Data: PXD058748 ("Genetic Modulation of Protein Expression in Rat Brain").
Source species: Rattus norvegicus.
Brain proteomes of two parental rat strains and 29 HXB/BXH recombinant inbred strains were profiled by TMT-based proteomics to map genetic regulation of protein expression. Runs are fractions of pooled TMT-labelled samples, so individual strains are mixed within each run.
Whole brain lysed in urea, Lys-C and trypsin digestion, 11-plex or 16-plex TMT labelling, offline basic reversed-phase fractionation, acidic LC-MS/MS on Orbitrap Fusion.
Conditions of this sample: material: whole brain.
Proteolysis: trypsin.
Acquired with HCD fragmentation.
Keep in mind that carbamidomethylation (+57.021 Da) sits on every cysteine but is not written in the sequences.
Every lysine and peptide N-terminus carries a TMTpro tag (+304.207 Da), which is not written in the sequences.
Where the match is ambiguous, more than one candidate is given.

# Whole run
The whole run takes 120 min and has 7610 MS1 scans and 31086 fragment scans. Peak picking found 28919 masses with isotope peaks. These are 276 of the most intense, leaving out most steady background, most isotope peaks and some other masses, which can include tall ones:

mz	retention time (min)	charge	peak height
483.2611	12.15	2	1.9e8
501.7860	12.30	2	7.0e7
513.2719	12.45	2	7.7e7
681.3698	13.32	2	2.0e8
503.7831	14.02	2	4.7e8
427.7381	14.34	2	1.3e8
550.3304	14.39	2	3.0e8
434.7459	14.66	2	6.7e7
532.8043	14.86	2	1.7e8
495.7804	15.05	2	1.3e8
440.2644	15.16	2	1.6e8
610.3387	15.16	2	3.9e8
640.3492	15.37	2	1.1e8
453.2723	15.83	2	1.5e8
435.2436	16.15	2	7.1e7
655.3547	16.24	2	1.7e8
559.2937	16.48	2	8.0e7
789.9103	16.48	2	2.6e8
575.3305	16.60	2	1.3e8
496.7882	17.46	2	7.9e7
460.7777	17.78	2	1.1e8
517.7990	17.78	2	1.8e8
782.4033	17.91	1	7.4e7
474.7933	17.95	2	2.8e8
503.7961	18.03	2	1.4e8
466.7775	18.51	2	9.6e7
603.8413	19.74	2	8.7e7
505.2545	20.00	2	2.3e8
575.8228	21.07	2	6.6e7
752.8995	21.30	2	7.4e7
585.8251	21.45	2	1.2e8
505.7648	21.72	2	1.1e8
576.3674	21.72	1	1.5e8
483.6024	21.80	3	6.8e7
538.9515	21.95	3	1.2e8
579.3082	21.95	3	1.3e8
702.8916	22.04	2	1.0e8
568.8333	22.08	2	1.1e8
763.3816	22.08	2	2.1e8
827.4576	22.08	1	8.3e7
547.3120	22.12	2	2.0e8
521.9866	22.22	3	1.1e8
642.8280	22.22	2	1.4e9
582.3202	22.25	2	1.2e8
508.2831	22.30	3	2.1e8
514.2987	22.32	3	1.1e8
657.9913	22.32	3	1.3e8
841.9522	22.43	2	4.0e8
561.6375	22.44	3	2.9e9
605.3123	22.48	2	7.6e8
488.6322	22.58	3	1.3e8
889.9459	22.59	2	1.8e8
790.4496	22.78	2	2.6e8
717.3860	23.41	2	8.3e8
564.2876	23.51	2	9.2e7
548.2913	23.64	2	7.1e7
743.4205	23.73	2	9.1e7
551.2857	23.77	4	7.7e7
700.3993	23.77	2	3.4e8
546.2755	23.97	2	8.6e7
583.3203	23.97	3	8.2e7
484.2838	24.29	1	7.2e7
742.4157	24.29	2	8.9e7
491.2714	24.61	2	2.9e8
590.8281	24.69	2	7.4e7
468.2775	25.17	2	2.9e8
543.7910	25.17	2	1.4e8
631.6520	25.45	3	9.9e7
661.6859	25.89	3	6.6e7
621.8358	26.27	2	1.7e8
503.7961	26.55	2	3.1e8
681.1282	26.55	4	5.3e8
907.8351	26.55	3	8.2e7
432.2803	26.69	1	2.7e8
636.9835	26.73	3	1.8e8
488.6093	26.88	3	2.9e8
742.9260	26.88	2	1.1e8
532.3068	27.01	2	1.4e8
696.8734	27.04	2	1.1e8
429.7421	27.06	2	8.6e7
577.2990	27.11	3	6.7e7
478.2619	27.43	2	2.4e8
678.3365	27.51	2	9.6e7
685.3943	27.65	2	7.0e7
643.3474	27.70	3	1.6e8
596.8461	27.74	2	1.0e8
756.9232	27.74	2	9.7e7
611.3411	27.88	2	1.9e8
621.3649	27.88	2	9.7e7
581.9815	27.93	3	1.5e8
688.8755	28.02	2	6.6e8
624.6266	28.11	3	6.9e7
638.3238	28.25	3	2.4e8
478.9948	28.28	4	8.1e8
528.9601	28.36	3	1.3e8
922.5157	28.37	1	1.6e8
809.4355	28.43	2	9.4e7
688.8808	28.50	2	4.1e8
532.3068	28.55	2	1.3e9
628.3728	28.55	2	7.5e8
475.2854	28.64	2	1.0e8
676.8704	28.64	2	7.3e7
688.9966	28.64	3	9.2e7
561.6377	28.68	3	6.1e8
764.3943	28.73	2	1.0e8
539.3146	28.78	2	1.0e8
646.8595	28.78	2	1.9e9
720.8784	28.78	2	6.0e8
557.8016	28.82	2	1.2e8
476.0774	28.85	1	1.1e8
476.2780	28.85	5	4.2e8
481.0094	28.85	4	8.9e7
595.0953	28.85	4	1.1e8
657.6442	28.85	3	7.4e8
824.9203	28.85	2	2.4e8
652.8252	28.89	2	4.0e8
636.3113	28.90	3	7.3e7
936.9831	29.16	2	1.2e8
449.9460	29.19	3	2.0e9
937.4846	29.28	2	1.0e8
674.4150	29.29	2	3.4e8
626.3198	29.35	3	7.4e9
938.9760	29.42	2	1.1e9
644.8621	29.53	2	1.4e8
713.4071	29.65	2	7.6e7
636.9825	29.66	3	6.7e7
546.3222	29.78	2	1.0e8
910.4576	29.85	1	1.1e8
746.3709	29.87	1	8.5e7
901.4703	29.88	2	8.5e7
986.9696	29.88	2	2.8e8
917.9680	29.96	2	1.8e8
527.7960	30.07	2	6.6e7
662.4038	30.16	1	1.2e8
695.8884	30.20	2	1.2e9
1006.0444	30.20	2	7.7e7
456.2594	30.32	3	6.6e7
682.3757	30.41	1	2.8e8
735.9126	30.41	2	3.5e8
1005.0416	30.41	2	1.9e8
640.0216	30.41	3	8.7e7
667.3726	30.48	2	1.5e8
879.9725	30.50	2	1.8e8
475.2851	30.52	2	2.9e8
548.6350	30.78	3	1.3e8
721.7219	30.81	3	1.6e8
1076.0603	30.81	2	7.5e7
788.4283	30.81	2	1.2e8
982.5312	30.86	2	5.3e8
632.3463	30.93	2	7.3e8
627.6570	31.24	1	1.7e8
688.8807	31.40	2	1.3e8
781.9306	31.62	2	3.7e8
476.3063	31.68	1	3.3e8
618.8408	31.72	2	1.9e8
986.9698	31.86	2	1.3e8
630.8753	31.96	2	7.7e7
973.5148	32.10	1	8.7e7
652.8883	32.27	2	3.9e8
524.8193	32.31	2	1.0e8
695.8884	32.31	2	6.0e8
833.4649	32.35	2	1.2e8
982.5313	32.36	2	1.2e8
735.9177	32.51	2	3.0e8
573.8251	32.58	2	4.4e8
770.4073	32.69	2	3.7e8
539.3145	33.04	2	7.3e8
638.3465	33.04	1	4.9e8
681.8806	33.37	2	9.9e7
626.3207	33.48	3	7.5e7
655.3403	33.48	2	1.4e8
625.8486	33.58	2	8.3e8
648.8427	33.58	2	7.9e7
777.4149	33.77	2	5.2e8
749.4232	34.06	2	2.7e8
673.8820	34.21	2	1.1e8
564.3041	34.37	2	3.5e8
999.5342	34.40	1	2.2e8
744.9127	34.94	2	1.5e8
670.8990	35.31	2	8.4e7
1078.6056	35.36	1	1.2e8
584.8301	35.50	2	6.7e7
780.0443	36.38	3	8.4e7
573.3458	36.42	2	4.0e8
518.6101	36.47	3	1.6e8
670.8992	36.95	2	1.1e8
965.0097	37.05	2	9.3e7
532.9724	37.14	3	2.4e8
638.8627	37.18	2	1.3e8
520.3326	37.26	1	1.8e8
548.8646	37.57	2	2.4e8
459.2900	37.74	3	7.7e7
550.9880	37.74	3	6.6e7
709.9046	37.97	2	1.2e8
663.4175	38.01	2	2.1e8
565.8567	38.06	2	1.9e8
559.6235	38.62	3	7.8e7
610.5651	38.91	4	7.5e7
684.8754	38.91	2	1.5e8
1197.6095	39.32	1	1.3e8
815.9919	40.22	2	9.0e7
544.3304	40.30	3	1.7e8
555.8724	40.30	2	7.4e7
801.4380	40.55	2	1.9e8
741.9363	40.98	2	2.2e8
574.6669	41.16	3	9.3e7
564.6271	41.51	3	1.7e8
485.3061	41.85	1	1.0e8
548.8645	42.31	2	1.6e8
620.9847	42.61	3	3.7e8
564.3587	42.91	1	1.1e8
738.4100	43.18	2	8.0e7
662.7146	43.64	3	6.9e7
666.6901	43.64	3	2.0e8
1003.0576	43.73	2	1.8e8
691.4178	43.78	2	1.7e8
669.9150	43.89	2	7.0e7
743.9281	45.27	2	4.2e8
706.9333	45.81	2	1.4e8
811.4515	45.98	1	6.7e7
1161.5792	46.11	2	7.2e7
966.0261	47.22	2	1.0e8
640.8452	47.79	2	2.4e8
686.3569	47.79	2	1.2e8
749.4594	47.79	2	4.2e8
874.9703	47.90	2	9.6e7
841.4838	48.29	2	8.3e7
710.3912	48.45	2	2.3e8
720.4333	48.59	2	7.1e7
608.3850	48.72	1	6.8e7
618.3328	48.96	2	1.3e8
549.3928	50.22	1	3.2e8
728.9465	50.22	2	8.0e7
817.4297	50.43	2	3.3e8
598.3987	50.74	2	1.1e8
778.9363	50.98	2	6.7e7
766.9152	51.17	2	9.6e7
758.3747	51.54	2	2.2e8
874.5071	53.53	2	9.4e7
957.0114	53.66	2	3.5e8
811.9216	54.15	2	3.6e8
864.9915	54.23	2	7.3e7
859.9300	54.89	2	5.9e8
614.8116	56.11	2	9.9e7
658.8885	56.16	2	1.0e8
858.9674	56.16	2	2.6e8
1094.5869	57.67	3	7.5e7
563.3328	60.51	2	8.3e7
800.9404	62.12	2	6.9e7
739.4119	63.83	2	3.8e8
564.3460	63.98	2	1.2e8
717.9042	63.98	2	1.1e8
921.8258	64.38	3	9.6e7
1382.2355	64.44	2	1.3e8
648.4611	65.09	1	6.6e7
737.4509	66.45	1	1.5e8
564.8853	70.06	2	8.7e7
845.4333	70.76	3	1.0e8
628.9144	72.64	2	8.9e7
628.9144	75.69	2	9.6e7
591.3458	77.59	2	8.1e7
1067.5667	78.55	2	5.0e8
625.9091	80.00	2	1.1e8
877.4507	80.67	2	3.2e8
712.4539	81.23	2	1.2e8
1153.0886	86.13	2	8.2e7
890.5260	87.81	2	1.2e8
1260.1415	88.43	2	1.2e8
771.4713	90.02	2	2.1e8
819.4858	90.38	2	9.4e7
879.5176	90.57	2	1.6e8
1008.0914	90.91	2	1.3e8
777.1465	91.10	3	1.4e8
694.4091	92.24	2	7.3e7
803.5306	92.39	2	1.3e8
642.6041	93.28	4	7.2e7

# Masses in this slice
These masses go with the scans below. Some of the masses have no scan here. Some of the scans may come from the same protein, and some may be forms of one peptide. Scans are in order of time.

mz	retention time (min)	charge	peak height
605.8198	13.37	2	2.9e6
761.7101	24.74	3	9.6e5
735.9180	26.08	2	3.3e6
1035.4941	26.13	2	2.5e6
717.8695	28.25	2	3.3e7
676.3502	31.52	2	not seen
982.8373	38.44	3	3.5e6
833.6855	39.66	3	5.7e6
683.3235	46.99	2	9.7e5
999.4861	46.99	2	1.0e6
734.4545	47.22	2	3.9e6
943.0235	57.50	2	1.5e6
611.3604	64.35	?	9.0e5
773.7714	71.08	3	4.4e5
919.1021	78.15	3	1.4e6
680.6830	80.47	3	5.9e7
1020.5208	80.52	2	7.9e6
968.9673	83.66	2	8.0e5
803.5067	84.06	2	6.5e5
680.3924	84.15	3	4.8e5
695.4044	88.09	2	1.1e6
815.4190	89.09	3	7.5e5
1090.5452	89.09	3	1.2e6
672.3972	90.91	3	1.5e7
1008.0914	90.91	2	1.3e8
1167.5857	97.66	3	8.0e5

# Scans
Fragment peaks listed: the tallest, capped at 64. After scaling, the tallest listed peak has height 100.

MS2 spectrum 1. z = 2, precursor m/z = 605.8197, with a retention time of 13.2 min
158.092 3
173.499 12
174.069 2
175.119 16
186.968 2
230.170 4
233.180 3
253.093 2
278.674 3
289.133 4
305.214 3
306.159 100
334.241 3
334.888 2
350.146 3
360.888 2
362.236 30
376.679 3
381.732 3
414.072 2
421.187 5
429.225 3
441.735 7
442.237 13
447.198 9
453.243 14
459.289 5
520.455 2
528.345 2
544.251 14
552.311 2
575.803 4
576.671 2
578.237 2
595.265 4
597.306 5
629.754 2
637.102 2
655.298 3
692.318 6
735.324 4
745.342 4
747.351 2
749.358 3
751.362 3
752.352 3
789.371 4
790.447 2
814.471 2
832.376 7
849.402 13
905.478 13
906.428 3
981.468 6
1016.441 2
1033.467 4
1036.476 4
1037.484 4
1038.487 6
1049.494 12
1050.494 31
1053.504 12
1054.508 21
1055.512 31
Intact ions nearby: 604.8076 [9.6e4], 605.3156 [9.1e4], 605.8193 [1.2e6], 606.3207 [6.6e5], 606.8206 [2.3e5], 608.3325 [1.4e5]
Fragment matches:
y1 175.12
y2 306.16
y3 421.19
y5 655.30
y6 752.35
y6^2 376.68
y7 849.40
b1 362.24
b2 459.29
b5 790.45
b6 905.48
b6^2 453.24
y1-NH3 158.09
y2-NH3 289.13
y6-NH3 735.32
y7-NH3 832.38
a1 334.24
a3 528.35
prec-NH3^2 597.31
internal-HD 253.09
internal-PHD 350.15
internal-PPPH 429.23
internal-PPHD 447.20
internal-PPPHD 544.25
internal-PPHDM 578.24
tag ion 305.21
Peptide call: GPPPHDMR
Certainty: high
Runners-up: none in contention
Source protein: Cleavage stimulation factor subunit 2 (Cstf2, A0A8J8XR33)

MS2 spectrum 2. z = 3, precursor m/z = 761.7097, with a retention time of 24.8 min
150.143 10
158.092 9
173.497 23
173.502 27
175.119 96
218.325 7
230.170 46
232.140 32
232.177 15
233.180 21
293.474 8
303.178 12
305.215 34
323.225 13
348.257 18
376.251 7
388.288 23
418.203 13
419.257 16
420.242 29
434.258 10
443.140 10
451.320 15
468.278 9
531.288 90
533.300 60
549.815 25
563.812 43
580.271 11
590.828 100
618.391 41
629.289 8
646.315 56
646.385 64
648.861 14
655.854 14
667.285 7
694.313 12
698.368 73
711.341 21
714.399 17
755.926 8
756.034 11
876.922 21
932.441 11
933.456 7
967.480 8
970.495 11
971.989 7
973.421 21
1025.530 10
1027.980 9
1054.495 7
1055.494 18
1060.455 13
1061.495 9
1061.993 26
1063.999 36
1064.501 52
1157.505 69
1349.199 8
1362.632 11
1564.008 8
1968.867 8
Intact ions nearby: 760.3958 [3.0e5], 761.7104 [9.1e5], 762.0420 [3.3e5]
Fragment matches:
y1 175.12
y3 418.20
y4 531.29
y5 646.32
y8 973.42
y9 1060.46
y10 1157.51
y13^2 932.44
b1 420.24
b2 580.27
b3 694.31
b4^2 563.81
b6^2 655.85
b10^2 876.92
b11^2 933.46
y1-NH3 158.09
y5-NH3 629.29
prec-NH3^3 756.03
internal-PDDD 443.14
tag ion 305.22
Peptide call: DCNKPSPDDDIQDR
Certainty: high
Runners-up: none in contention
Source protein: Ceruloplasmin (Cp, P13635)

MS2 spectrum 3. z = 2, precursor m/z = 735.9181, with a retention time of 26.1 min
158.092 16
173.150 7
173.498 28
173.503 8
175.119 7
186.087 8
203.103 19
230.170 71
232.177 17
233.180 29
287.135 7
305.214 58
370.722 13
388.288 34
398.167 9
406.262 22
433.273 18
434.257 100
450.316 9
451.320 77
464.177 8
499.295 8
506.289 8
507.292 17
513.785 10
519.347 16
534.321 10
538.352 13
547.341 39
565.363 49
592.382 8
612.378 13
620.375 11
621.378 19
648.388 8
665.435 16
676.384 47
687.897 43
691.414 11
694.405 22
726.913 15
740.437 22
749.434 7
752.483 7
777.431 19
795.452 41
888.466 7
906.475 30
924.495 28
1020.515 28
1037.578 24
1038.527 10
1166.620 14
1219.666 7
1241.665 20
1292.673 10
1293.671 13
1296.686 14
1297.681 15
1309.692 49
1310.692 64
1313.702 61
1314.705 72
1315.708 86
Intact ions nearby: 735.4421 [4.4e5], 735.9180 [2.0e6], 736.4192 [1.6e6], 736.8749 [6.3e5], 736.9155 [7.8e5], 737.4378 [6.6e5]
Fragment matches:
y1 451.32
y2 565.36
y3 694.41
y4 795.45
y5 924.50
y6 1037.58
b1 434.26
b2 547.34
b3 676.38
b4 777.43
b5 906.48
b6 1020.52
b5-H2O 888.47
a1 406.26
a2 519.35
a3 648.39
a4 749.43
prec-H2O^2 726.91
tag ion 305.21
Peptide call: EIETENK
Certainty: high
Runners-up: none in contention
Source protein: DNA repair endonuclease XPF (Ercc4, D3ZT95)

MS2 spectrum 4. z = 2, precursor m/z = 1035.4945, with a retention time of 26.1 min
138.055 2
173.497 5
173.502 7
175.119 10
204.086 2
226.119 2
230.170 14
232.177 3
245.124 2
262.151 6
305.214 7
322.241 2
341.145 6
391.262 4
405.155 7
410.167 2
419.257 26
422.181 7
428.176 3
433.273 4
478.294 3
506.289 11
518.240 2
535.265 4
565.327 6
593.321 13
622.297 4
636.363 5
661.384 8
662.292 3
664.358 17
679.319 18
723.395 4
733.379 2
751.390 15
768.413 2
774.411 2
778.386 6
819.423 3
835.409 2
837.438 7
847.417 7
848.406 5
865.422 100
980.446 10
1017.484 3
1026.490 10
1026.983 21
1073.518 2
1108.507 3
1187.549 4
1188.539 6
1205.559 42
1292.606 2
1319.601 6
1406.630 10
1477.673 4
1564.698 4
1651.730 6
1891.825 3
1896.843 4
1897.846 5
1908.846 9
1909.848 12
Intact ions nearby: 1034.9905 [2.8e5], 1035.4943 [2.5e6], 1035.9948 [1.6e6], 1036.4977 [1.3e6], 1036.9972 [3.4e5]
Fragment matches:
y1 175.12
y2 262.15
y3 422.18
y4 535.27
y5 622.30
y6 679.32
y7 778.39
y9 980.45
y10 1108.51
y12 1319.60
y13 1406.63
y14 1477.67
y15 1564.70
y16 1651.73
b1 419.26
b2 506.29
b3 593.32
b4 664.36
b5 751.39
b10 1292.61
y2-NH3 245.12
y3-NH3 405.16
y4-NH3 518.24
y6-NH3 662.29
b5-H2O 733.38
b6-H2O 847.42
b6-NH3 848.41
b8-NH3 1073.52
b9-NH3 1188.54
a1 391.26
a2 478.29
a3 565.33
a4 636.36
a5 723.40
prec-H2O^2 1026.49
prec-NH3^2 1026.98
internal-PQ 226.12
internal-PQD 341.15
internal-PQDS 428.18
tag ion 305.21
Peptide call: NSSASNPQDSVGSLCSR
Certainty: fairly high
Runners-up: NSSASNPQSDVGSLCSR [very low]
Source protein: Paxillin (Pxn, Q66H76)

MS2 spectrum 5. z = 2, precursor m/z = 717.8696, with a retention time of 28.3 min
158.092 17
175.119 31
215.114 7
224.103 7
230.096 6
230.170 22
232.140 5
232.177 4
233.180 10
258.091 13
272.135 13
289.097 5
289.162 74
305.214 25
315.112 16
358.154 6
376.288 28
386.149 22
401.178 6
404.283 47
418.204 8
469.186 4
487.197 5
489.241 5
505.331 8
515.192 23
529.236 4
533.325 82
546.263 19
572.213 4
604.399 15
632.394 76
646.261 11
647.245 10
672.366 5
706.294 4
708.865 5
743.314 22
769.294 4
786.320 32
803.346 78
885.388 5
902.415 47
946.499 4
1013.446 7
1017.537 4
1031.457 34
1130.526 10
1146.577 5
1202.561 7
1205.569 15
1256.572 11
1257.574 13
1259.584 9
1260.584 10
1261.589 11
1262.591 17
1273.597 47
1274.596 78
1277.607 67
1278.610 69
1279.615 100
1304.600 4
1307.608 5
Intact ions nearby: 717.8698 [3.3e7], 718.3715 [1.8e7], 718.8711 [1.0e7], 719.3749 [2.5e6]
Fragment matches:
y1 175.12
y2 232.14
y3 289.16
y4 418.20
y5 489.24
y6 546.26
y7 706.29
y8 803.35
y9 902.42
y10 1031.46
b1 404.28
b2 533.33
b3 632.39
b6 946.50
b7 1017.54
b8 1146.58
y1-NH3 158.09
y2-NH3 215.11
y3-NH3 272.14
y4-NH3 401.18
y6-NH3 529.24
y8-NH3 786.32
y9-NH3 885.39
y10-H2O 1013.45
a1 376.29
a2 505.33
a3 604.40
prec-H2O^2 708.87
internal-PC-CO 230.10
internal-PC 258.09
internal-CGA 289.10
internal-PCG 315.11
internal-PCGA 386.15
internal-PCGAE 515.19
internal-PCGAEG 572.21
tag ion 305.21
Peptide call: VEVPCGAEGGR
Certainty: high
Runners-up: none in contention
Source protein: Coiled-coil domain containing 177 (Ccdc177, D4A8V2)

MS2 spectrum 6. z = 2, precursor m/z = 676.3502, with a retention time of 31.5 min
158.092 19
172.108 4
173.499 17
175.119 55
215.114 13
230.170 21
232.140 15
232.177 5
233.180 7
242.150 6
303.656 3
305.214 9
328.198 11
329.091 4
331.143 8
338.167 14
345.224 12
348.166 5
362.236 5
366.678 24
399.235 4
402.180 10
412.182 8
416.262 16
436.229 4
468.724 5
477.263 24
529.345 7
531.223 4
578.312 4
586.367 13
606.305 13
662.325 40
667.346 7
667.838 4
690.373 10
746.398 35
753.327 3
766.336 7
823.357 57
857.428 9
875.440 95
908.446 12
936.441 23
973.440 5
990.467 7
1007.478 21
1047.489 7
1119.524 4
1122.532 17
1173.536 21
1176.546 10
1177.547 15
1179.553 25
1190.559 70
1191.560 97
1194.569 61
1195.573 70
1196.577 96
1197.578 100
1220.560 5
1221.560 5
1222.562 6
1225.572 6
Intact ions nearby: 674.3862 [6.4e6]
Fragment matches:
y1 175.12
y2 232.14
y3 345.22
y4 416.26
y5 529.35
y6 586.37
y7 746.40
y8 875.44
y9 990.47
b1 362.24
b2 477.26
b3 606.31
b4 766.34
b5 823.36
b6 936.44
b7 1007.48
y1-NH3 158.09
y2-NH3 215.11
y3-NH3 328.20
y4-NH3 399.24
y8-H2O 857.43
y9-NH3 973.44
a3 578.31
a6 908.45
prec-H2O^2 667.35
prec-NH3^2 667.84
internal-GLA 242.15
internal-CGL 331.14
internal-CGLA 402.18
tag ion 305.21
Peptide call: GDECGLALGR
Certainty: high
Runners-up: none in contention
Source protein: Delta-1-pyrroline-5-carboxylate synthase (Aldh18a1, A0A8I6AAN3)

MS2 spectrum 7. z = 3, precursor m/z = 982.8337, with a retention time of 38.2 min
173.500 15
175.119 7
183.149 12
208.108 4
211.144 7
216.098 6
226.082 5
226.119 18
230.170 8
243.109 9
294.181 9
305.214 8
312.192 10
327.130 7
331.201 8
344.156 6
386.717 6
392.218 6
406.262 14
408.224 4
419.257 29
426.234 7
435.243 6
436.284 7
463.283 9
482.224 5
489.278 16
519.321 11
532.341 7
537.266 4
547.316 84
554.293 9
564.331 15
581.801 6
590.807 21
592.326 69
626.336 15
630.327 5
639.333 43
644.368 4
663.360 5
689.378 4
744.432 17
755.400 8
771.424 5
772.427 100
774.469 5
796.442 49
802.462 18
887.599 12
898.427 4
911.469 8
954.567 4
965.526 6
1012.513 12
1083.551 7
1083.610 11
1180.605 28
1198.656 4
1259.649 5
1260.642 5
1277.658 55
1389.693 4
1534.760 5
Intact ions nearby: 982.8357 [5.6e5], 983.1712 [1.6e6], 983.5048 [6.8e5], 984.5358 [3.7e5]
Fragment matches:
y1 175.12
y4 489.28
y5 626.34
y7 796.44
y8 911.47
y9 1012.51
y10 1083.55
y11 1180.61
y11^2 590.81
y12 1277.66
y12^2 639.33
y14 1534.76
b1 419.26
b2 547.32
b3 644.37
b4 772.43
b7 1083.61
y11-H2O^2 581.80
y12-H2O 1259.65
y12-NH3 1260.64
y12-H2O^2 630.33
b4-NH3 755.40
a2 519.32
a4 744.43
internal-PL-CO 183.15
internal-PL 211.14
internal-TN 216.10
internal-QP 226.12
internal-NQ 243.11
internal-PLT-H2O 294.18
internal-PLT 312.19
internal-TNQ 344.16
internal-PLTN 426.23
internal-PPATD 482.22
internal-PLTNQ 554.29
tag ion 305.21
Peptide call: NQPQPLTNQSEQPPATDGLHSNLR
Certainty: high
Runners-up: none in contention
Source protein: Pleckstrin homology domain-containing family D member 1 (Plekhd1, B1WBU8)

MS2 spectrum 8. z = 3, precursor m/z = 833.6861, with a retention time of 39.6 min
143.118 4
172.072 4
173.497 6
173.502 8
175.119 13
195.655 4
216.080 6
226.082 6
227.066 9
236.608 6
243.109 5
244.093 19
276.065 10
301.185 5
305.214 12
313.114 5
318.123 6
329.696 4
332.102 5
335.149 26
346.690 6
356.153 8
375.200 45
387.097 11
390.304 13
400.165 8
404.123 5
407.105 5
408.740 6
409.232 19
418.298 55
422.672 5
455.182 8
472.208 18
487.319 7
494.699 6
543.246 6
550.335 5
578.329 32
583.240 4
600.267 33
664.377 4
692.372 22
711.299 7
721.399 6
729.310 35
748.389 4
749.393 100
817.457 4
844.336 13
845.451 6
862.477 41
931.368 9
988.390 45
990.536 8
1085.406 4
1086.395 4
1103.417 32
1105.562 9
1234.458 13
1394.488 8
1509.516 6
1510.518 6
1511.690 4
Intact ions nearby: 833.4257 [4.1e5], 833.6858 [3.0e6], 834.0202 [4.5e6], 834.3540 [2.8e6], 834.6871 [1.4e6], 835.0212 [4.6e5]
Fragment matches:
y1 175.12
y2 335.15
y3 472.21
y3^2 236.61
y4 543.25
y5 600.27
y6 729.31
y7 844.34
y7^2 422.67
y8 931.37
y9 988.39
y9^2 494.70
y10 1103.42
y11 1234.46
y12 1394.49
y13 1509.52
b1 418.30
b2 578.33
b3 692.37
b4 749.39
b5 862.48
b6 990.54
b7 1105.56
y2-NH3 318.12
y3-NH3 455.18
y5-NH3 583.24
y6-H2O 711.30
y6-H2O^2 356.15
y10-H2O 1085.41
y10-NH3 1086.40
b5-NH3 845.45
a1 390.30
a2 550.34
a3 664.38
a4 721.40
internal-NG 172.07
internal-QD 244.09
internal-DC 276.07
internal-CNG 332.10
internal-QDC 404.12
internal-DCM 407.11
tag ion 305.21
y13 isotope 1510.52
Peptide call: LCNGIQDCMDGSDEGAHCR
Certainty: high
Runners-up: none in contention
Source protein: Prolow-density lipoprotein receptor-related protein 1 (Lrp1, G3V928)

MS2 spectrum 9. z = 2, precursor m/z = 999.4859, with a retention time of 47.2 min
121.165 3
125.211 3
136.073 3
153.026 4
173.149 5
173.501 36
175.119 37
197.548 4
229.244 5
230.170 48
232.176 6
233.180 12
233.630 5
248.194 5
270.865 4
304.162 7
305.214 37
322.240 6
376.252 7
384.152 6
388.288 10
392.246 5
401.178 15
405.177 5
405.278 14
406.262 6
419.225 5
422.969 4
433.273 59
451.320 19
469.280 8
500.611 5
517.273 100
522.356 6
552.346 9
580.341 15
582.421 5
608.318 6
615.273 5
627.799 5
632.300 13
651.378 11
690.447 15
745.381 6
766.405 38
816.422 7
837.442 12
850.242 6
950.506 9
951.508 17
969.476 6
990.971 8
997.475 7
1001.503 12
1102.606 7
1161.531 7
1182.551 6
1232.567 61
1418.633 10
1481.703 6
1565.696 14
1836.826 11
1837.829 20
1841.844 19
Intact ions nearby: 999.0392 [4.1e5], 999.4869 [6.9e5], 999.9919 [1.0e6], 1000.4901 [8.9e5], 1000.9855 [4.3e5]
Fragment matches:
y1 175.12
y2 304.16
y4 517.27
y5 632.30
y6 745.38
y7 816.42
y9 1001.50
y10 1161.53
y11 1232.57
y13 1418.63
y14 1565.70
b1 433.27
b2 580.34
b3 651.38
b4 766.41
b5 837.44
b6 997.48
b8 1182.55
b11 1481.70
y3-NH3 401.18
y5-NH3 615.27
a1 405.28
a2 552.35
a6 969.48
prec-NH3^2 990.97
internal-FADA 405.18
tag ion 305.21
Peptide call: QFADACGQALDVNER
Certainty: high
Runners-up: none in contention
Source protein: Dedicator of cytokinesis 10 (Dock10, A0A8I6G204)

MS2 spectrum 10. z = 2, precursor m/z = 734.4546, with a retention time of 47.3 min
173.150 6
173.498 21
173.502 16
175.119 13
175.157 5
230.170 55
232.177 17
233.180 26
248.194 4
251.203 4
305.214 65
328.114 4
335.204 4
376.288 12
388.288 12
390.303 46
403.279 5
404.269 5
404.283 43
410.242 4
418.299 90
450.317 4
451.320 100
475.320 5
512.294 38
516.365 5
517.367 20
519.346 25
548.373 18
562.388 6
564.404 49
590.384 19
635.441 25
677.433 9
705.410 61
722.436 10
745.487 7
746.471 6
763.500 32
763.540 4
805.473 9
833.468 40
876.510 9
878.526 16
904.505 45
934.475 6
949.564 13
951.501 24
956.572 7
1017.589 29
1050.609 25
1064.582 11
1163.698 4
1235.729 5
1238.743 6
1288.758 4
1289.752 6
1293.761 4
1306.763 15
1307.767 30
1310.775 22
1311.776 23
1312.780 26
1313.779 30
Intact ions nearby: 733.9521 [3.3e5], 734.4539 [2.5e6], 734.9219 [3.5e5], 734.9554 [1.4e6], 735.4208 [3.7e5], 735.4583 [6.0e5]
Fragment matches:
y1 451.32
y2 564.40
y3 635.44
y4 763.50
y5 878.53
y6 949.56
y7 1050.61
b1 418.30
b2 519.35
b3 590.38
b4 705.41
b5 833.47
b6 904.51
b7 1017.59
y4-H2O 745.49
y4-NH3 746.47
a1 390.30
a3 562.39
a5 805.47
a6 876.51
tag ion 305.21
Peptide call: ITADQALK
Certainty: high
Runners-up: none in contention
Source protein: Calcium/calmodulin-dependent protein kinase type II subunit gamma (Camk2g, P11730)

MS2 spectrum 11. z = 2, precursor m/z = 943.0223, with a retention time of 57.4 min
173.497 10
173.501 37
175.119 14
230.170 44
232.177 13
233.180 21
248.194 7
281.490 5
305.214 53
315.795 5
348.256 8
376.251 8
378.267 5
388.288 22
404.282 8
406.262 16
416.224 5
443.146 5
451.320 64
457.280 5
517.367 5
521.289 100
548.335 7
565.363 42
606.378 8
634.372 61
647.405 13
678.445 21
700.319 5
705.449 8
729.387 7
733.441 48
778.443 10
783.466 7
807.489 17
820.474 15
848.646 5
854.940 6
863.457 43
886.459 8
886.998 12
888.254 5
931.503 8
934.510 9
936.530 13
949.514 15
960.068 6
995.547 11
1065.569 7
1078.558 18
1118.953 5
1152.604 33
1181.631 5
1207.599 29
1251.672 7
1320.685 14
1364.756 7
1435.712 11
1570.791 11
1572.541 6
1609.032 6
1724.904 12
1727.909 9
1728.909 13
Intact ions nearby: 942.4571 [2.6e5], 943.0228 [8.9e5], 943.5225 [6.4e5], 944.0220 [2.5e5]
Fragment matches:
y1 451.32
y2 565.36
y3 678.45
y4 807.49
y5 936.53
y6 1065.57
y7 1152.60
y8 1251.67
y9 1364.76
b1 406.26
b2 521.29
b3 634.37
b4 733.44
b5 820.47
b6 949.51
b7 1078.56
b8 1207.60
b9 1320.69
y2-NH3 548.34
b6-H2O 931.50
a1 378.27
a3 606.38
a4 705.45
prec-NH3^2 934.51
tag ion 305.21
Peptide call: TDLVSEEELNK
Certainty: high
Runners-up: none in contention
Source protein: Zinc-regulated GTPase metalloprotein activator 1 (Zng1, Q99MB4)

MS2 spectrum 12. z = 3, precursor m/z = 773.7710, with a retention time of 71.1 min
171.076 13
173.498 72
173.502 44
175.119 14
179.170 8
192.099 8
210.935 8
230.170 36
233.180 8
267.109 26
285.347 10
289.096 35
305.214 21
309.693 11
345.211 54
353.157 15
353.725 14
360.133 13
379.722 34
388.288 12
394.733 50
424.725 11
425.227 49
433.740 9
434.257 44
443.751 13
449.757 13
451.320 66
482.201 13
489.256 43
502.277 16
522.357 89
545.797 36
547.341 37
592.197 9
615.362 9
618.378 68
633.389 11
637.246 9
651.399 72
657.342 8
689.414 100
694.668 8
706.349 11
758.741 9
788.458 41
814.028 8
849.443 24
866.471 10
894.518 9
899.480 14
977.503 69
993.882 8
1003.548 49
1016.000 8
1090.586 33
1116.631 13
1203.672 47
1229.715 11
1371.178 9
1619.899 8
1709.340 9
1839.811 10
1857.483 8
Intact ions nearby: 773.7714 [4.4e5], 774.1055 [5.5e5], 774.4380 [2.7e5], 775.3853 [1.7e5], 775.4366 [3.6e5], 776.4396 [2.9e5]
Fragment matches:
y1 451.32
y2 522.36
y3 651.40
y4 788.46
y4^2 394.73
y6 1003.55
y6^2 502.28
y7 1116.63
y8 1229.72
y8^2 615.36
b1 434.26
b2 547.34
b3 618.38
b4 689.41
b5 849.44
b6 977.50
b7 1090.59
b8 1203.67
b13^2 899.48
y3-H2O 633.39
y5-H2O^2 449.76
internal-HE 267.11
internal-CQ 289.10
internal-SQH 353.16
internal-ACQ 360.13
internal-SQHE 482.20
tag ion 305.21
Peptide call: ELAACQLLISQHEAK
Certainty: high
Runners-up: none in contention
Source protein: Kinesin heavy chain isoform 5C (Kif5c, P56536)

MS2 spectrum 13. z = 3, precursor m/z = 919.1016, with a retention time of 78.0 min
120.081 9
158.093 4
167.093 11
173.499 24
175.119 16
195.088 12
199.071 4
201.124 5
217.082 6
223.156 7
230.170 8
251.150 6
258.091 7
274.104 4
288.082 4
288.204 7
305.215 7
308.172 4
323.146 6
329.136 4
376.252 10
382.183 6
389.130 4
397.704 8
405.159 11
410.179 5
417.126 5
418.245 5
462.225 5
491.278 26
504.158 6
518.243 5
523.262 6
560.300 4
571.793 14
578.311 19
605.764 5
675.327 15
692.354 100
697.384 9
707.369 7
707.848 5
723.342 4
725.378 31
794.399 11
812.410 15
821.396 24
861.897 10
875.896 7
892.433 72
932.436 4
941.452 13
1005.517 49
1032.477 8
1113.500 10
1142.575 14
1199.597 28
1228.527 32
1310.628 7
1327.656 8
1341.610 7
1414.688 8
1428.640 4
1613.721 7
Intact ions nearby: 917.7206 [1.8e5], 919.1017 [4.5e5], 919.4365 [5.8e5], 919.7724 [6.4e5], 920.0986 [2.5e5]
Fragment matches:
y1 175.12
y2 288.20
y5 692.35
y6 821.40
y7 892.43
y8 1005.52
y9 1142.58
y9^2 571.79
y10 1199.60
y11 1327.66
y12 1414.69
y12^2 707.85
b1 376.25
b2 491.28
b3 578.31
b4 725.38
b5 812.41
b6 941.45
b8 1113.50
b9 1228.53
b10 1341.61
b11 1428.64
b13 1613.72
b14^2 875.90
b15^2 932.44
b17^2 1032.48
y1-NH3 158.09
y3-NH3 418.25
y5-NH3 675.33
y11-NH3 1310.63
b3-H2O 560.30
b4-H2O 707.37
b5-H2O 794.40
a4 697.38
internal-GH-CO 167.09
internal-GH 195.09
internal-SE-H2O 199.07
internal-LS 201.12
internal-SE 217.08
internal-HL-CO 223.16
internal-HL 251.15
internal-PC 258.09
internal-SEG 274.10
internal-GDD 288.08
internal-GHL 308.17
internal-QGH 323.15
internal-SEGD 389.13
internal-PCF 405.16
internal-SQGH 410.18
internal-EGDD 417.13
internal-PCFL 518.24
immonium F 120.08
tag ion 305.22
Peptide call: ADSFSEGDDLSQGHLAEPCFLR
Certainty: high
Runners-up: none in contention
Source protein: Brain-enriched guanylate kinase-associated protein (Begain, O88881)

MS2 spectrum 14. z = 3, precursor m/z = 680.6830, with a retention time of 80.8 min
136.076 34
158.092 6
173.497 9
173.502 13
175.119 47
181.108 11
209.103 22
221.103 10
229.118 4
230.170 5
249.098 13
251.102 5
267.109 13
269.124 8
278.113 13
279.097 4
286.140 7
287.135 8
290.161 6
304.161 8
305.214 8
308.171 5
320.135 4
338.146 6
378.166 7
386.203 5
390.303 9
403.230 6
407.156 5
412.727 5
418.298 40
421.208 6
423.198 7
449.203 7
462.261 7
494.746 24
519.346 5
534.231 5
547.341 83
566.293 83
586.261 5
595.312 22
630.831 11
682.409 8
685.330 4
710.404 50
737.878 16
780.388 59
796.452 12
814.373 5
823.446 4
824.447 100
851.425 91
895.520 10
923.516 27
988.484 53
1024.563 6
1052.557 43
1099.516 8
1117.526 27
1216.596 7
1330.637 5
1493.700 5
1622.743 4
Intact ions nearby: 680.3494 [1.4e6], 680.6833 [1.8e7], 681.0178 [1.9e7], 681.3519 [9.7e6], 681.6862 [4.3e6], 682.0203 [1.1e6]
Fragment matches:
y1 175.12
y2 304.16
y3 403.23
y4 566.29
y6 780.39
y7 851.43
y8 988.48
y8^2 494.75
y9 1117.53
y10 1216.60
y11 1330.64
y12 1493.70
y13 1622.74
b1 418.30
b2 547.34
b3 710.40
b4 824.45
b5 923.52
b6 1052.56
b7^2 595.31
b8^2 630.83
b10^2 737.88
y1-NH3 158.09
y2-NH3 287.14
y3-NH3 386.20
y9-H2O 1099.52
a1 390.30
a2 519.35
a3 682.41
a4 796.45
a5 895.52
a6 1024.56
internal-HA-CO 181.11
internal-HA 209.10
internal-VE 229.12
internal-EH-H2O 249.10
internal-DY-CO 251.10
internal-EH 267.11
internal-YN 278.11
internal-DY 279.10
internal-AVD 286.14
internal-HAV 308.17
internal-EHA-H2O 320.14
internal-EHA 338.15
internal-VDY 378.17
internal-EYN 407.16
internal-HAVD 423.20
internal-AVDY 449.20
immonium Y 136.08
tag ion 305.21
Peptide call: IEYNVEHAVDYVER
Certainty: high
Runners-up: none in contention
Source protein: Syntaxin-1A (Stx1a, P32851)

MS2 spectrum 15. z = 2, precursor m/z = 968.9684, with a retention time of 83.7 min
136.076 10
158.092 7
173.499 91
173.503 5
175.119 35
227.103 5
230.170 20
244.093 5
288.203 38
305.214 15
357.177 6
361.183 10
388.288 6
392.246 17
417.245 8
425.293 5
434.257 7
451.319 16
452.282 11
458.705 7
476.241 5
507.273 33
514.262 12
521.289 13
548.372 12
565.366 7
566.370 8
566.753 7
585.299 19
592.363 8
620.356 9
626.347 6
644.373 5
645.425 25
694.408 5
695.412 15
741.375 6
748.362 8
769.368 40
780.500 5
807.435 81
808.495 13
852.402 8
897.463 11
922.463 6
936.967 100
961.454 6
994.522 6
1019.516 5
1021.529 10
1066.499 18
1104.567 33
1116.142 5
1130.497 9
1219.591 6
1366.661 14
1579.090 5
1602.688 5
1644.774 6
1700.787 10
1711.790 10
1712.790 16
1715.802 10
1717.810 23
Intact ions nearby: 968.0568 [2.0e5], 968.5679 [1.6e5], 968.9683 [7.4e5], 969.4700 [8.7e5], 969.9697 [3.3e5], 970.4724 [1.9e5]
Fragment matches:
y1 175.12
y2 288.20
y3 417.25
y5 644.37
y6 807.44
y7 922.46
y8 1021.53
b1 392.25
b2 507.27
b4 769.37
b7 1130.50
y1-NH3 158.09
y4-NH3 514.26
y9-CH4SO 1104.57
y10-CH4SO 1219.59
y11-CH4SO 1366.66
b5-CH4SO 852.40
b7-CH4SO 1066.50
a3 626.35
a4 741.38
prec-CH4SO^2 936.97
internal-LNE 357.18
immonium Y 136.08
tag ion 305.21
Peptide call: SDFDM(+15.99)VDYLNELR
Certainty: high
Runners-up: none in contention
Source protein: Importin subunit beta-1 (Kpnb1, P52296)

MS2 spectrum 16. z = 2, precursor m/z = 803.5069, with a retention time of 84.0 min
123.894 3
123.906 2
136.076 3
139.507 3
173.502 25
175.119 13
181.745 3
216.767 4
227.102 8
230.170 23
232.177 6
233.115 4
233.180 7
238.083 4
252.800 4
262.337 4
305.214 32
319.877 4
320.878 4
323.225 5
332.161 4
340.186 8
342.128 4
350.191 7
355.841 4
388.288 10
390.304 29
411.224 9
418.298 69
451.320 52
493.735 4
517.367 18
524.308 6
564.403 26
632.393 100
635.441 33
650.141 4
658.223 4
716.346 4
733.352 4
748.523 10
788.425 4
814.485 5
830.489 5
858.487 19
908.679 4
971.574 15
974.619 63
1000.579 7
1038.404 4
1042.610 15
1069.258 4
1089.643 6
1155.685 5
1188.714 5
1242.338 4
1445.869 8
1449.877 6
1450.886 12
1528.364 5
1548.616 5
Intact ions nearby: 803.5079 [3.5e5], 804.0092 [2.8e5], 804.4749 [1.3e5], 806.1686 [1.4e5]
Fragment matches:
y1 451.32
y2 564.40
y3 635.44
y4 748.52
y6 974.62
y7 1089.64
y8 1188.71
b1 418.30
b2 517.37
b3 632.39
b5 858.49
b6 971.57
b7 1042.61
b8 1155.69
a1 390.30
a5 830.49
internal-PE 227.10
internal-PEI 340.19
internal-DPE 342.13
internal-PEIA 411.22
internal-PEIAL 524.31
tag ion 305.21
Peptide call: IVDPEIALK
Certainty: high
Runners-up: none in contention
Source protein: Cleavage stimulation factor subunit 2 (Cstf2, A0A8J8XR33)

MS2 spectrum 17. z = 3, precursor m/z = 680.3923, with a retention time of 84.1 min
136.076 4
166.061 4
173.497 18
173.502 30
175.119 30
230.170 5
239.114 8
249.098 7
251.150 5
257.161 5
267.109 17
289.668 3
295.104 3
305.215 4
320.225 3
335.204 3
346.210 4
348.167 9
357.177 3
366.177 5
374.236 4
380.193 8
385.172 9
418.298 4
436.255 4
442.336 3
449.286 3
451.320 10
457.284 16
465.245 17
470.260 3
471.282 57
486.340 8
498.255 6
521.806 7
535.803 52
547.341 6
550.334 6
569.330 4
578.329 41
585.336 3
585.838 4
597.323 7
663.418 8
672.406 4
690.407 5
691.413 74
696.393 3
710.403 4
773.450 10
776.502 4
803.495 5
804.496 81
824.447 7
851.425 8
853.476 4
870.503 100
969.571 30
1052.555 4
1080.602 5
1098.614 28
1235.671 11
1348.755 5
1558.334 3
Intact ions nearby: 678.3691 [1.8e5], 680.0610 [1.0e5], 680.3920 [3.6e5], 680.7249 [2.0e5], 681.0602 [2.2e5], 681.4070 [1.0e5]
Fragment matches:
y1 175.12
y4 486.34
y6 672.41
y7 773.45
y8 870.50
y9 969.57
y10 1098.61
y11 1235.67
y12 1348.76
b1 465.25
b2 578.33
b3 691.41
b4 804.50
b5^2 471.28
b6^2 535.80
b7^2 585.34
y2-NH3 257.16
y8-NH3 853.48
y10-H2O 1080.60
a2 550.33
a3 663.42
a4 776.50
internal-HE-CO 239.11
internal-HE-H2O 249.10
internal-LH 251.15
internal-HE 267.11
internal-HEV-H2O 348.17
internal-HEV 366.18
internal-LHE 380.19
internal-PTGE 385.17
internal-PTGEI 498.26
internal-PTGEIV 597.32
tag ion 305.22
b7^2 isotope 585.84
Peptide call: CLLLHEVPTGEIVVR
Certainty: high
Runners-up: none in contention
Source protein: Intersectin-1 (Itsn1, Q9WVE9)

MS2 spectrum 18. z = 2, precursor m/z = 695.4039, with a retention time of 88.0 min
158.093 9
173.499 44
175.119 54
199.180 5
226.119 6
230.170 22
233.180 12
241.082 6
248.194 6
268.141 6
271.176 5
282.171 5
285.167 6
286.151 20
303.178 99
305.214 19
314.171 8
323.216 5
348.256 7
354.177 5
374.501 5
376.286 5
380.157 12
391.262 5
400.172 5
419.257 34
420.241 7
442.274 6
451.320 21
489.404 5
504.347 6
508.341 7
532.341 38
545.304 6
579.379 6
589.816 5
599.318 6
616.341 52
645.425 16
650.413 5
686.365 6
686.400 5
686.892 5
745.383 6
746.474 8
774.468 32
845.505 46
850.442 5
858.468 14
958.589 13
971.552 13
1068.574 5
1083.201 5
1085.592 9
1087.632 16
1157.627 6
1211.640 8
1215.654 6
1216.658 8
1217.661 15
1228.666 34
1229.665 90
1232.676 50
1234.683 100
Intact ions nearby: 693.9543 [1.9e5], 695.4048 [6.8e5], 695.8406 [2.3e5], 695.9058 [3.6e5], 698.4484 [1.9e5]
Fragment matches:
y1 175.12
y2 303.18
y4 545.30
y5 616.34
y6 745.38
y7 858.47
y8 971.55
b1 419.26
b2 532.34
b3 645.43
b4 774.47
b5 845.51
b6 958.59
b7 1087.63
y1-NH3 158.09
y2-H2O 285.17
y2-NH3 286.15
y5-NH3 599.32
a1 391.26
a2 504.35
a4 746.47
prec-H2O^2 686.40
prec-NH3^2 686.89
internal-LEA 314.17
tag ion 305.21
Peptide call: NLLEALEQR
Certainty: high
Runners-up: none in contention
Source protein: Coiled-coil and C2 domain-containing protein 1A (Cc2d1a, Q66HA5)

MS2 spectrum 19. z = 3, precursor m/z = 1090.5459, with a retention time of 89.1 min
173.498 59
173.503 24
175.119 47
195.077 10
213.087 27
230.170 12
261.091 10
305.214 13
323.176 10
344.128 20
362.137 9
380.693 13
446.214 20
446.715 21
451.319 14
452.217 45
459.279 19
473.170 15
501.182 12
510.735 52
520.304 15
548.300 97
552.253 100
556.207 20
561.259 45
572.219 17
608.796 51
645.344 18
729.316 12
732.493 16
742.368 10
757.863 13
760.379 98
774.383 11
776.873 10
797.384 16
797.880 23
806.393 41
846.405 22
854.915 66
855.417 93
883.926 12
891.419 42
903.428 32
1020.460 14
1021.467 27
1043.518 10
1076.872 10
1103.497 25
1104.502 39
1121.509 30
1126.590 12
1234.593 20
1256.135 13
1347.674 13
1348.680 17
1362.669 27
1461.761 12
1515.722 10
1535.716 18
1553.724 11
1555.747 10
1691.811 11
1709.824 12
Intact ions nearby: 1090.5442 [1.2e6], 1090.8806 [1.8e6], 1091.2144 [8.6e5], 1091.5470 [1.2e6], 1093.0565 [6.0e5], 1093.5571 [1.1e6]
Fragment matches:
y1 175.12
y4 459.28
y6^2 323.18
y7 774.38
y8 903.43
y8^2 452.22
y15^2 757.86
y16^2 806.39
y17^2 854.92
b3 548.30
b5 760.38
b6 891.42
b7 1020.46
b8 1121.51
b9 1234.59
b10 1347.67
y16-H2O^2 797.38
y16-NH3^2 797.88
y17-NH3 1691.81
y17-NH3^2 846.41
b5-H2O 742.37
b8-H2O 1103.50
a3 520.30
internal-PD 213.09
internal-ME 261.09
internal-PDM 344.13
internal-MET 362.14
internal-EPDM 473.17
tag ion 305.21
y17^2 isotope 855.42
b10 isotope 1348.68
Peptide call: GGEPDMETLILTPPPGTAGLDEEGEAGRR
Certainty: high
Runners-up: none in contention
Source protein: Apical junction component 1 homolog (Ajm1, D3ZTF0)

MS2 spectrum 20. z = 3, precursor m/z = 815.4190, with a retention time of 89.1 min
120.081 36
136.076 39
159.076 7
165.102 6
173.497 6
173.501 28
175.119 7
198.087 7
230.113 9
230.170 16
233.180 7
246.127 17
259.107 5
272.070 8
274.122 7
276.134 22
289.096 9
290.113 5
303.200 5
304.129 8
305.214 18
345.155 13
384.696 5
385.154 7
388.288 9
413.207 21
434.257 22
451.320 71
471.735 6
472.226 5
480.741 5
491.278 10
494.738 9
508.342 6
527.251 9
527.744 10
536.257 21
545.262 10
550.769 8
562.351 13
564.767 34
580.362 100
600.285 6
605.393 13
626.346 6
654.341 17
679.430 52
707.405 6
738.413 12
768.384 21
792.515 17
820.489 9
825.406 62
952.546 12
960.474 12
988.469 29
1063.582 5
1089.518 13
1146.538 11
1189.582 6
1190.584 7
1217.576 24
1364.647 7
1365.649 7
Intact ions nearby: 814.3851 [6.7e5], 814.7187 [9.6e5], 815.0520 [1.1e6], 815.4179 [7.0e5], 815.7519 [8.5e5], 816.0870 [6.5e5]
Fragment matches:
y1 451.32
y2 580.36
y3 679.43
y4 792.52
y5 952.55
b1 434.26
b2 491.28
b3 654.34
b4 768.38
b5 825.41
b6 988.47
b7 1089.52
b8 1146.54
b9 1217.58
b10 1364.65
y2-H2O 562.35
y6-NH3 1063.58
a3 626.35
a6 960.47
a9 1189.58
internal-TG 159.08
internal-TGA 230.11
internal-CL-CO 246.13
internal-CL 274.12
internal-FQ 276.13
internal-QC 289.10
immonium F 120.08
immonium Y 136.08
tag ion 305.21
a9 isotope 1190.58
b10 isotope 1365.65
Peptide call: EGYNGYTGAFQCLVEK
Certainty: high
Runners-up: none in contention
Source protein: Serotransferrin (Tf, P12346)

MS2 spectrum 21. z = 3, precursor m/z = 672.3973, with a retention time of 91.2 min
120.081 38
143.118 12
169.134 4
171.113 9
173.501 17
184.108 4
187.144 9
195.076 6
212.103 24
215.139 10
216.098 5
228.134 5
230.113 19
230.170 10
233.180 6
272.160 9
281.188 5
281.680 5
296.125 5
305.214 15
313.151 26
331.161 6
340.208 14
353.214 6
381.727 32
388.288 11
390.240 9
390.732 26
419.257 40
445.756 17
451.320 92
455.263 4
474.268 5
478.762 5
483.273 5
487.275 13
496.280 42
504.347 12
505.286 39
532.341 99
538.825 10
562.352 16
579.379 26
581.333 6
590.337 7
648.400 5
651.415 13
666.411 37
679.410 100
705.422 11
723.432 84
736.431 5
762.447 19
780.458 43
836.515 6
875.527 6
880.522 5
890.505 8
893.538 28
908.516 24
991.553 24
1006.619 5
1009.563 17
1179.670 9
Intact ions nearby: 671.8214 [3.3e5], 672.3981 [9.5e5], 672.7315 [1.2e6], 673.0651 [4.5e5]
Fragment matches:
y1 451.32
y2 579.38
y3 666.41
y4 723.43
y5 836.52
y6 893.54
y7 1006.62
b1 419.26
b2 532.34
b3 679.41
b4 780.46
b5 908.52
b6 1009.56
b8 1179.67
y2-NH3 562.35
y2-NH3^2 281.68
y3-H2O 648.40
y4-H2O 705.42
y4-H2O^2 353.21
y6-H2O 875.53
b4-H2O 762.45
b5-H2O 890.51
b6-H2O 991.55
a2 504.35
a3 651.42
a5 880.52
internal-LG-CO 143.12
internal-LG 171.11
internal-TL-CO 187.14
internal-TQ-H2O 212.10
internal-TL 215.14
internal-SQ 216.10
internal-GLG 228.13
internal-TQ 230.11
internal-TLG 272.16
internal-TQT-H2O 313.15
internal-TQT 331.16
immonium F 120.08
tag ion 305.21
Peptide call: NLFTQTLGLGSQK
Certainty: high
Runners-up: none in contention
Source protein: NAD-dependent protein deacetylase sirtuin-2 (Sirt2, Q5RJQ4)

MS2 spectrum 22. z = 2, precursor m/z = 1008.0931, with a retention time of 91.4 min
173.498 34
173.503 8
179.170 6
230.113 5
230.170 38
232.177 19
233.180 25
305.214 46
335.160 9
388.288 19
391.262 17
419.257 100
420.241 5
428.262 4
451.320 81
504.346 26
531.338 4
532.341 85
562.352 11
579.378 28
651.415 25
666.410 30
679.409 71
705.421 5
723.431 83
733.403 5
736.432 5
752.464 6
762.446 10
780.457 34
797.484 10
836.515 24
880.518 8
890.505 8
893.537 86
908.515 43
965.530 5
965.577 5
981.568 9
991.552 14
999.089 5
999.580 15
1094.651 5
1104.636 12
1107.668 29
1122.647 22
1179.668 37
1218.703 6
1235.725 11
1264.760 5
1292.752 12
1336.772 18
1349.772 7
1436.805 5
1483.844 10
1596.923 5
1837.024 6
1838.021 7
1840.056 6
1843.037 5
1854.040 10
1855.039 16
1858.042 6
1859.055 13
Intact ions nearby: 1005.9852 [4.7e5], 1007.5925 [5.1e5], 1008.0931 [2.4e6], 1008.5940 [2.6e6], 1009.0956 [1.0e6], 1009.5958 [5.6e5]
Same neutral mass as scan 21, in a different charge state and at about the same time. Recurring here: that scan's b5, b8, y1, y2, y3, y4, y5 and y6.
Fragment matches:
y1 451.32
y2 579.38
y3 666.41
y4 723.43
y5 836.52
y6 893.54
y8 1107.67
y9 1235.73
y10 1336.77
y11 1483.84
y12 1596.92
b1 419.26
b2 532.34
b3 679.41
b4 780.46
b5 908.52
b7 1122.65
b8 1179.67
b9 1292.75
b10 1349.77
b11 1436.81
y2-NH3 562.35
y4-H2O 705.42
y9-NH3 1218.70
b4-H2O 762.45
b5-H2O 890.51
b6-H2O 991.55
b7-H2O 1104.64
a1 391.26
a2 504.35
a3 651.42
a4 752.46
a5 880.52
a7 1094.65
a9 1264.76
prec-H2O^2 999.09
prec-NH3^2 999.58
internal-TQ 230.11
tag ion 305.21
Peptide call: NLFTQTLGLGSQK
Certainty: high
Runners-up: none in contention
Source protein: NAD-dependent protein deacetylase sirtuin-2 (Sirt2, Q5RJQ4)

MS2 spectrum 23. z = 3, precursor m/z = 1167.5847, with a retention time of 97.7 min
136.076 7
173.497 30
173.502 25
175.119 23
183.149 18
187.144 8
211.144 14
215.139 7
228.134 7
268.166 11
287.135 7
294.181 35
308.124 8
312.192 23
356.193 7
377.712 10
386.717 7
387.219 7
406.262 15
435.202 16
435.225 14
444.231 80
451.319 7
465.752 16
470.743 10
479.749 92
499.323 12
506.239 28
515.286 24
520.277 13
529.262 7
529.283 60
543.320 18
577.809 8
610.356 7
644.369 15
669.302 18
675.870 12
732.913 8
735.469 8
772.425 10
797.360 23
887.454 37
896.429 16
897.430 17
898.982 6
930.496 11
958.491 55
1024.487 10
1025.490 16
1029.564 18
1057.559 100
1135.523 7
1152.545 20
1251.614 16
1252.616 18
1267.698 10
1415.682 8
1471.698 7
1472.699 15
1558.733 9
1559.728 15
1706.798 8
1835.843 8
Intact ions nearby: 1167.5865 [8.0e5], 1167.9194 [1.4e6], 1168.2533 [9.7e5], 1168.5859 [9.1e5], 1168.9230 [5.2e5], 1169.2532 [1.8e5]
Fragment matches:
y1 175.12
y3 435.20
y4 506.24
y5 669.30
y6 797.36
y7 896.43
y8 1024.49
y9 1152.55
y10 1251.61
y12 1471.70
y13 1558.73
b1 406.26
b2 543.32
b3 644.37
b4 772.43
b4^2 386.72
b5 887.45
b5^2 444.23
b6 958.49
b6^2 479.75
b7 1057.56
b7^2 529.28
b8^2 577.81
b9 1267.70
y2-NH3 287.14
y9-NH3 1135.52
b4-H2O^2 377.71
b5-H2O^2 435.23
b6-H2O^2 470.74
b7-H2O^2 520.28
b10-H2O^2 675.87
a6 930.50
a7 1029.56
internal-PL-CO 183.15
internal-LT-CO 187.14
internal-PL 211.14
internal-LT 215.14
internal-VQ 228.13
internal-AVP 268.17
internal-PLT-H2O 294.18
internal-SGY 308.12
internal-PLT 312.19
internal-VQQ 356.19
internal-PLTLGQ 610.36
immonium Y 136.08
y7 isotope 897.43
y10 isotope 1252.62
y13 isotope 1559.73
Peptide call: THTQDAVPLTLGQEFSGYVQQVQYAMER
Certainty: high
Runners-up: none in contention
Source protein: Fumarate hydratase, mitochondrial (Fh, P14408)

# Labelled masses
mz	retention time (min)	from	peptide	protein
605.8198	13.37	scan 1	GPPPHDMR	Cstf2
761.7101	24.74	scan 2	DCNKPSPDDDIQDR	Cp
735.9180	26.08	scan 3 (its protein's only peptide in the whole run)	EIETENK	Ercc4 (rests on one peptide)
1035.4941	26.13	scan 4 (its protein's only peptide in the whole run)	NSSASNPQDSVGSLCSR	Pxn (rests on one peptide)
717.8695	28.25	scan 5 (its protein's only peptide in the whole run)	VEVPCGAEGGR	Ccdc177 (rests on one peptide)
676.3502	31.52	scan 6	GDECGLALGR	Aldh18a1
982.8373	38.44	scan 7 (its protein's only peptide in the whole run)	NQPQPLTNQSEQPPATDGLHSNLR	Plekhd1 (rests on one peptide)
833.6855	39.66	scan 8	LCNGIQDCMDGSDEGAHCR	Lrp1
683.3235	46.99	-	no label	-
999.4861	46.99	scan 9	QFADACGQALDVNER	Dock10
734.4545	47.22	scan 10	ITADQALK	Camk2g
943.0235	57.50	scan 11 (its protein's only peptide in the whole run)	TDLVSEEELNK	Zng1 (rests on one peptide)
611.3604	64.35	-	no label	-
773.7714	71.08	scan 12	ELAACQLLISQHEAK	Kif5c
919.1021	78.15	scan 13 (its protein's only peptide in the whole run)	ADSFSEGDDLSQGHLAEPCFLR	Begain (rests on one peptide)
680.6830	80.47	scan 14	IEYNVEHAVDYVER	Stx1a
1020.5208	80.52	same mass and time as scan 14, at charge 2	IEYNVEHAVDYVER	Stx1a
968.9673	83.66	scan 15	SDFDM(+15.99)VDYLNELR	Kpnb1
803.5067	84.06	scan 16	IVDPEIALK	Cstf2
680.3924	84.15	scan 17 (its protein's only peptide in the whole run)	CLLLHEVPTGEIVVR	Itsn1 (rests on one peptide)
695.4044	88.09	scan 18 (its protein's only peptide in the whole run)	NLLEALEQR	Cc2d1a (rests on one peptide)
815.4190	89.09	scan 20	EGYNGYTGAFQCLVEK	Tf
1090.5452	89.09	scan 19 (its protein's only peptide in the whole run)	GGEPDMETLILTPPPGTAGLDEEGEAGRR	Ajm1 (rests on one peptide)
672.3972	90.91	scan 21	NLFTQTLGLGSQK	Sirt2
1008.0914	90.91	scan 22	NLFTQTLGLGSQK	Sirt2
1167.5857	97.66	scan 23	THTQDAVPLTLGQEFSGYVQQVQYAMER	Fh

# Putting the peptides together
- Scans 1 and 16: 2 peptides of Cleavage stimulation factor subunit 2 (Cstf2, A0A8J8XR33). These scans cover residues 181-189 and 418-425 of its 624 residues.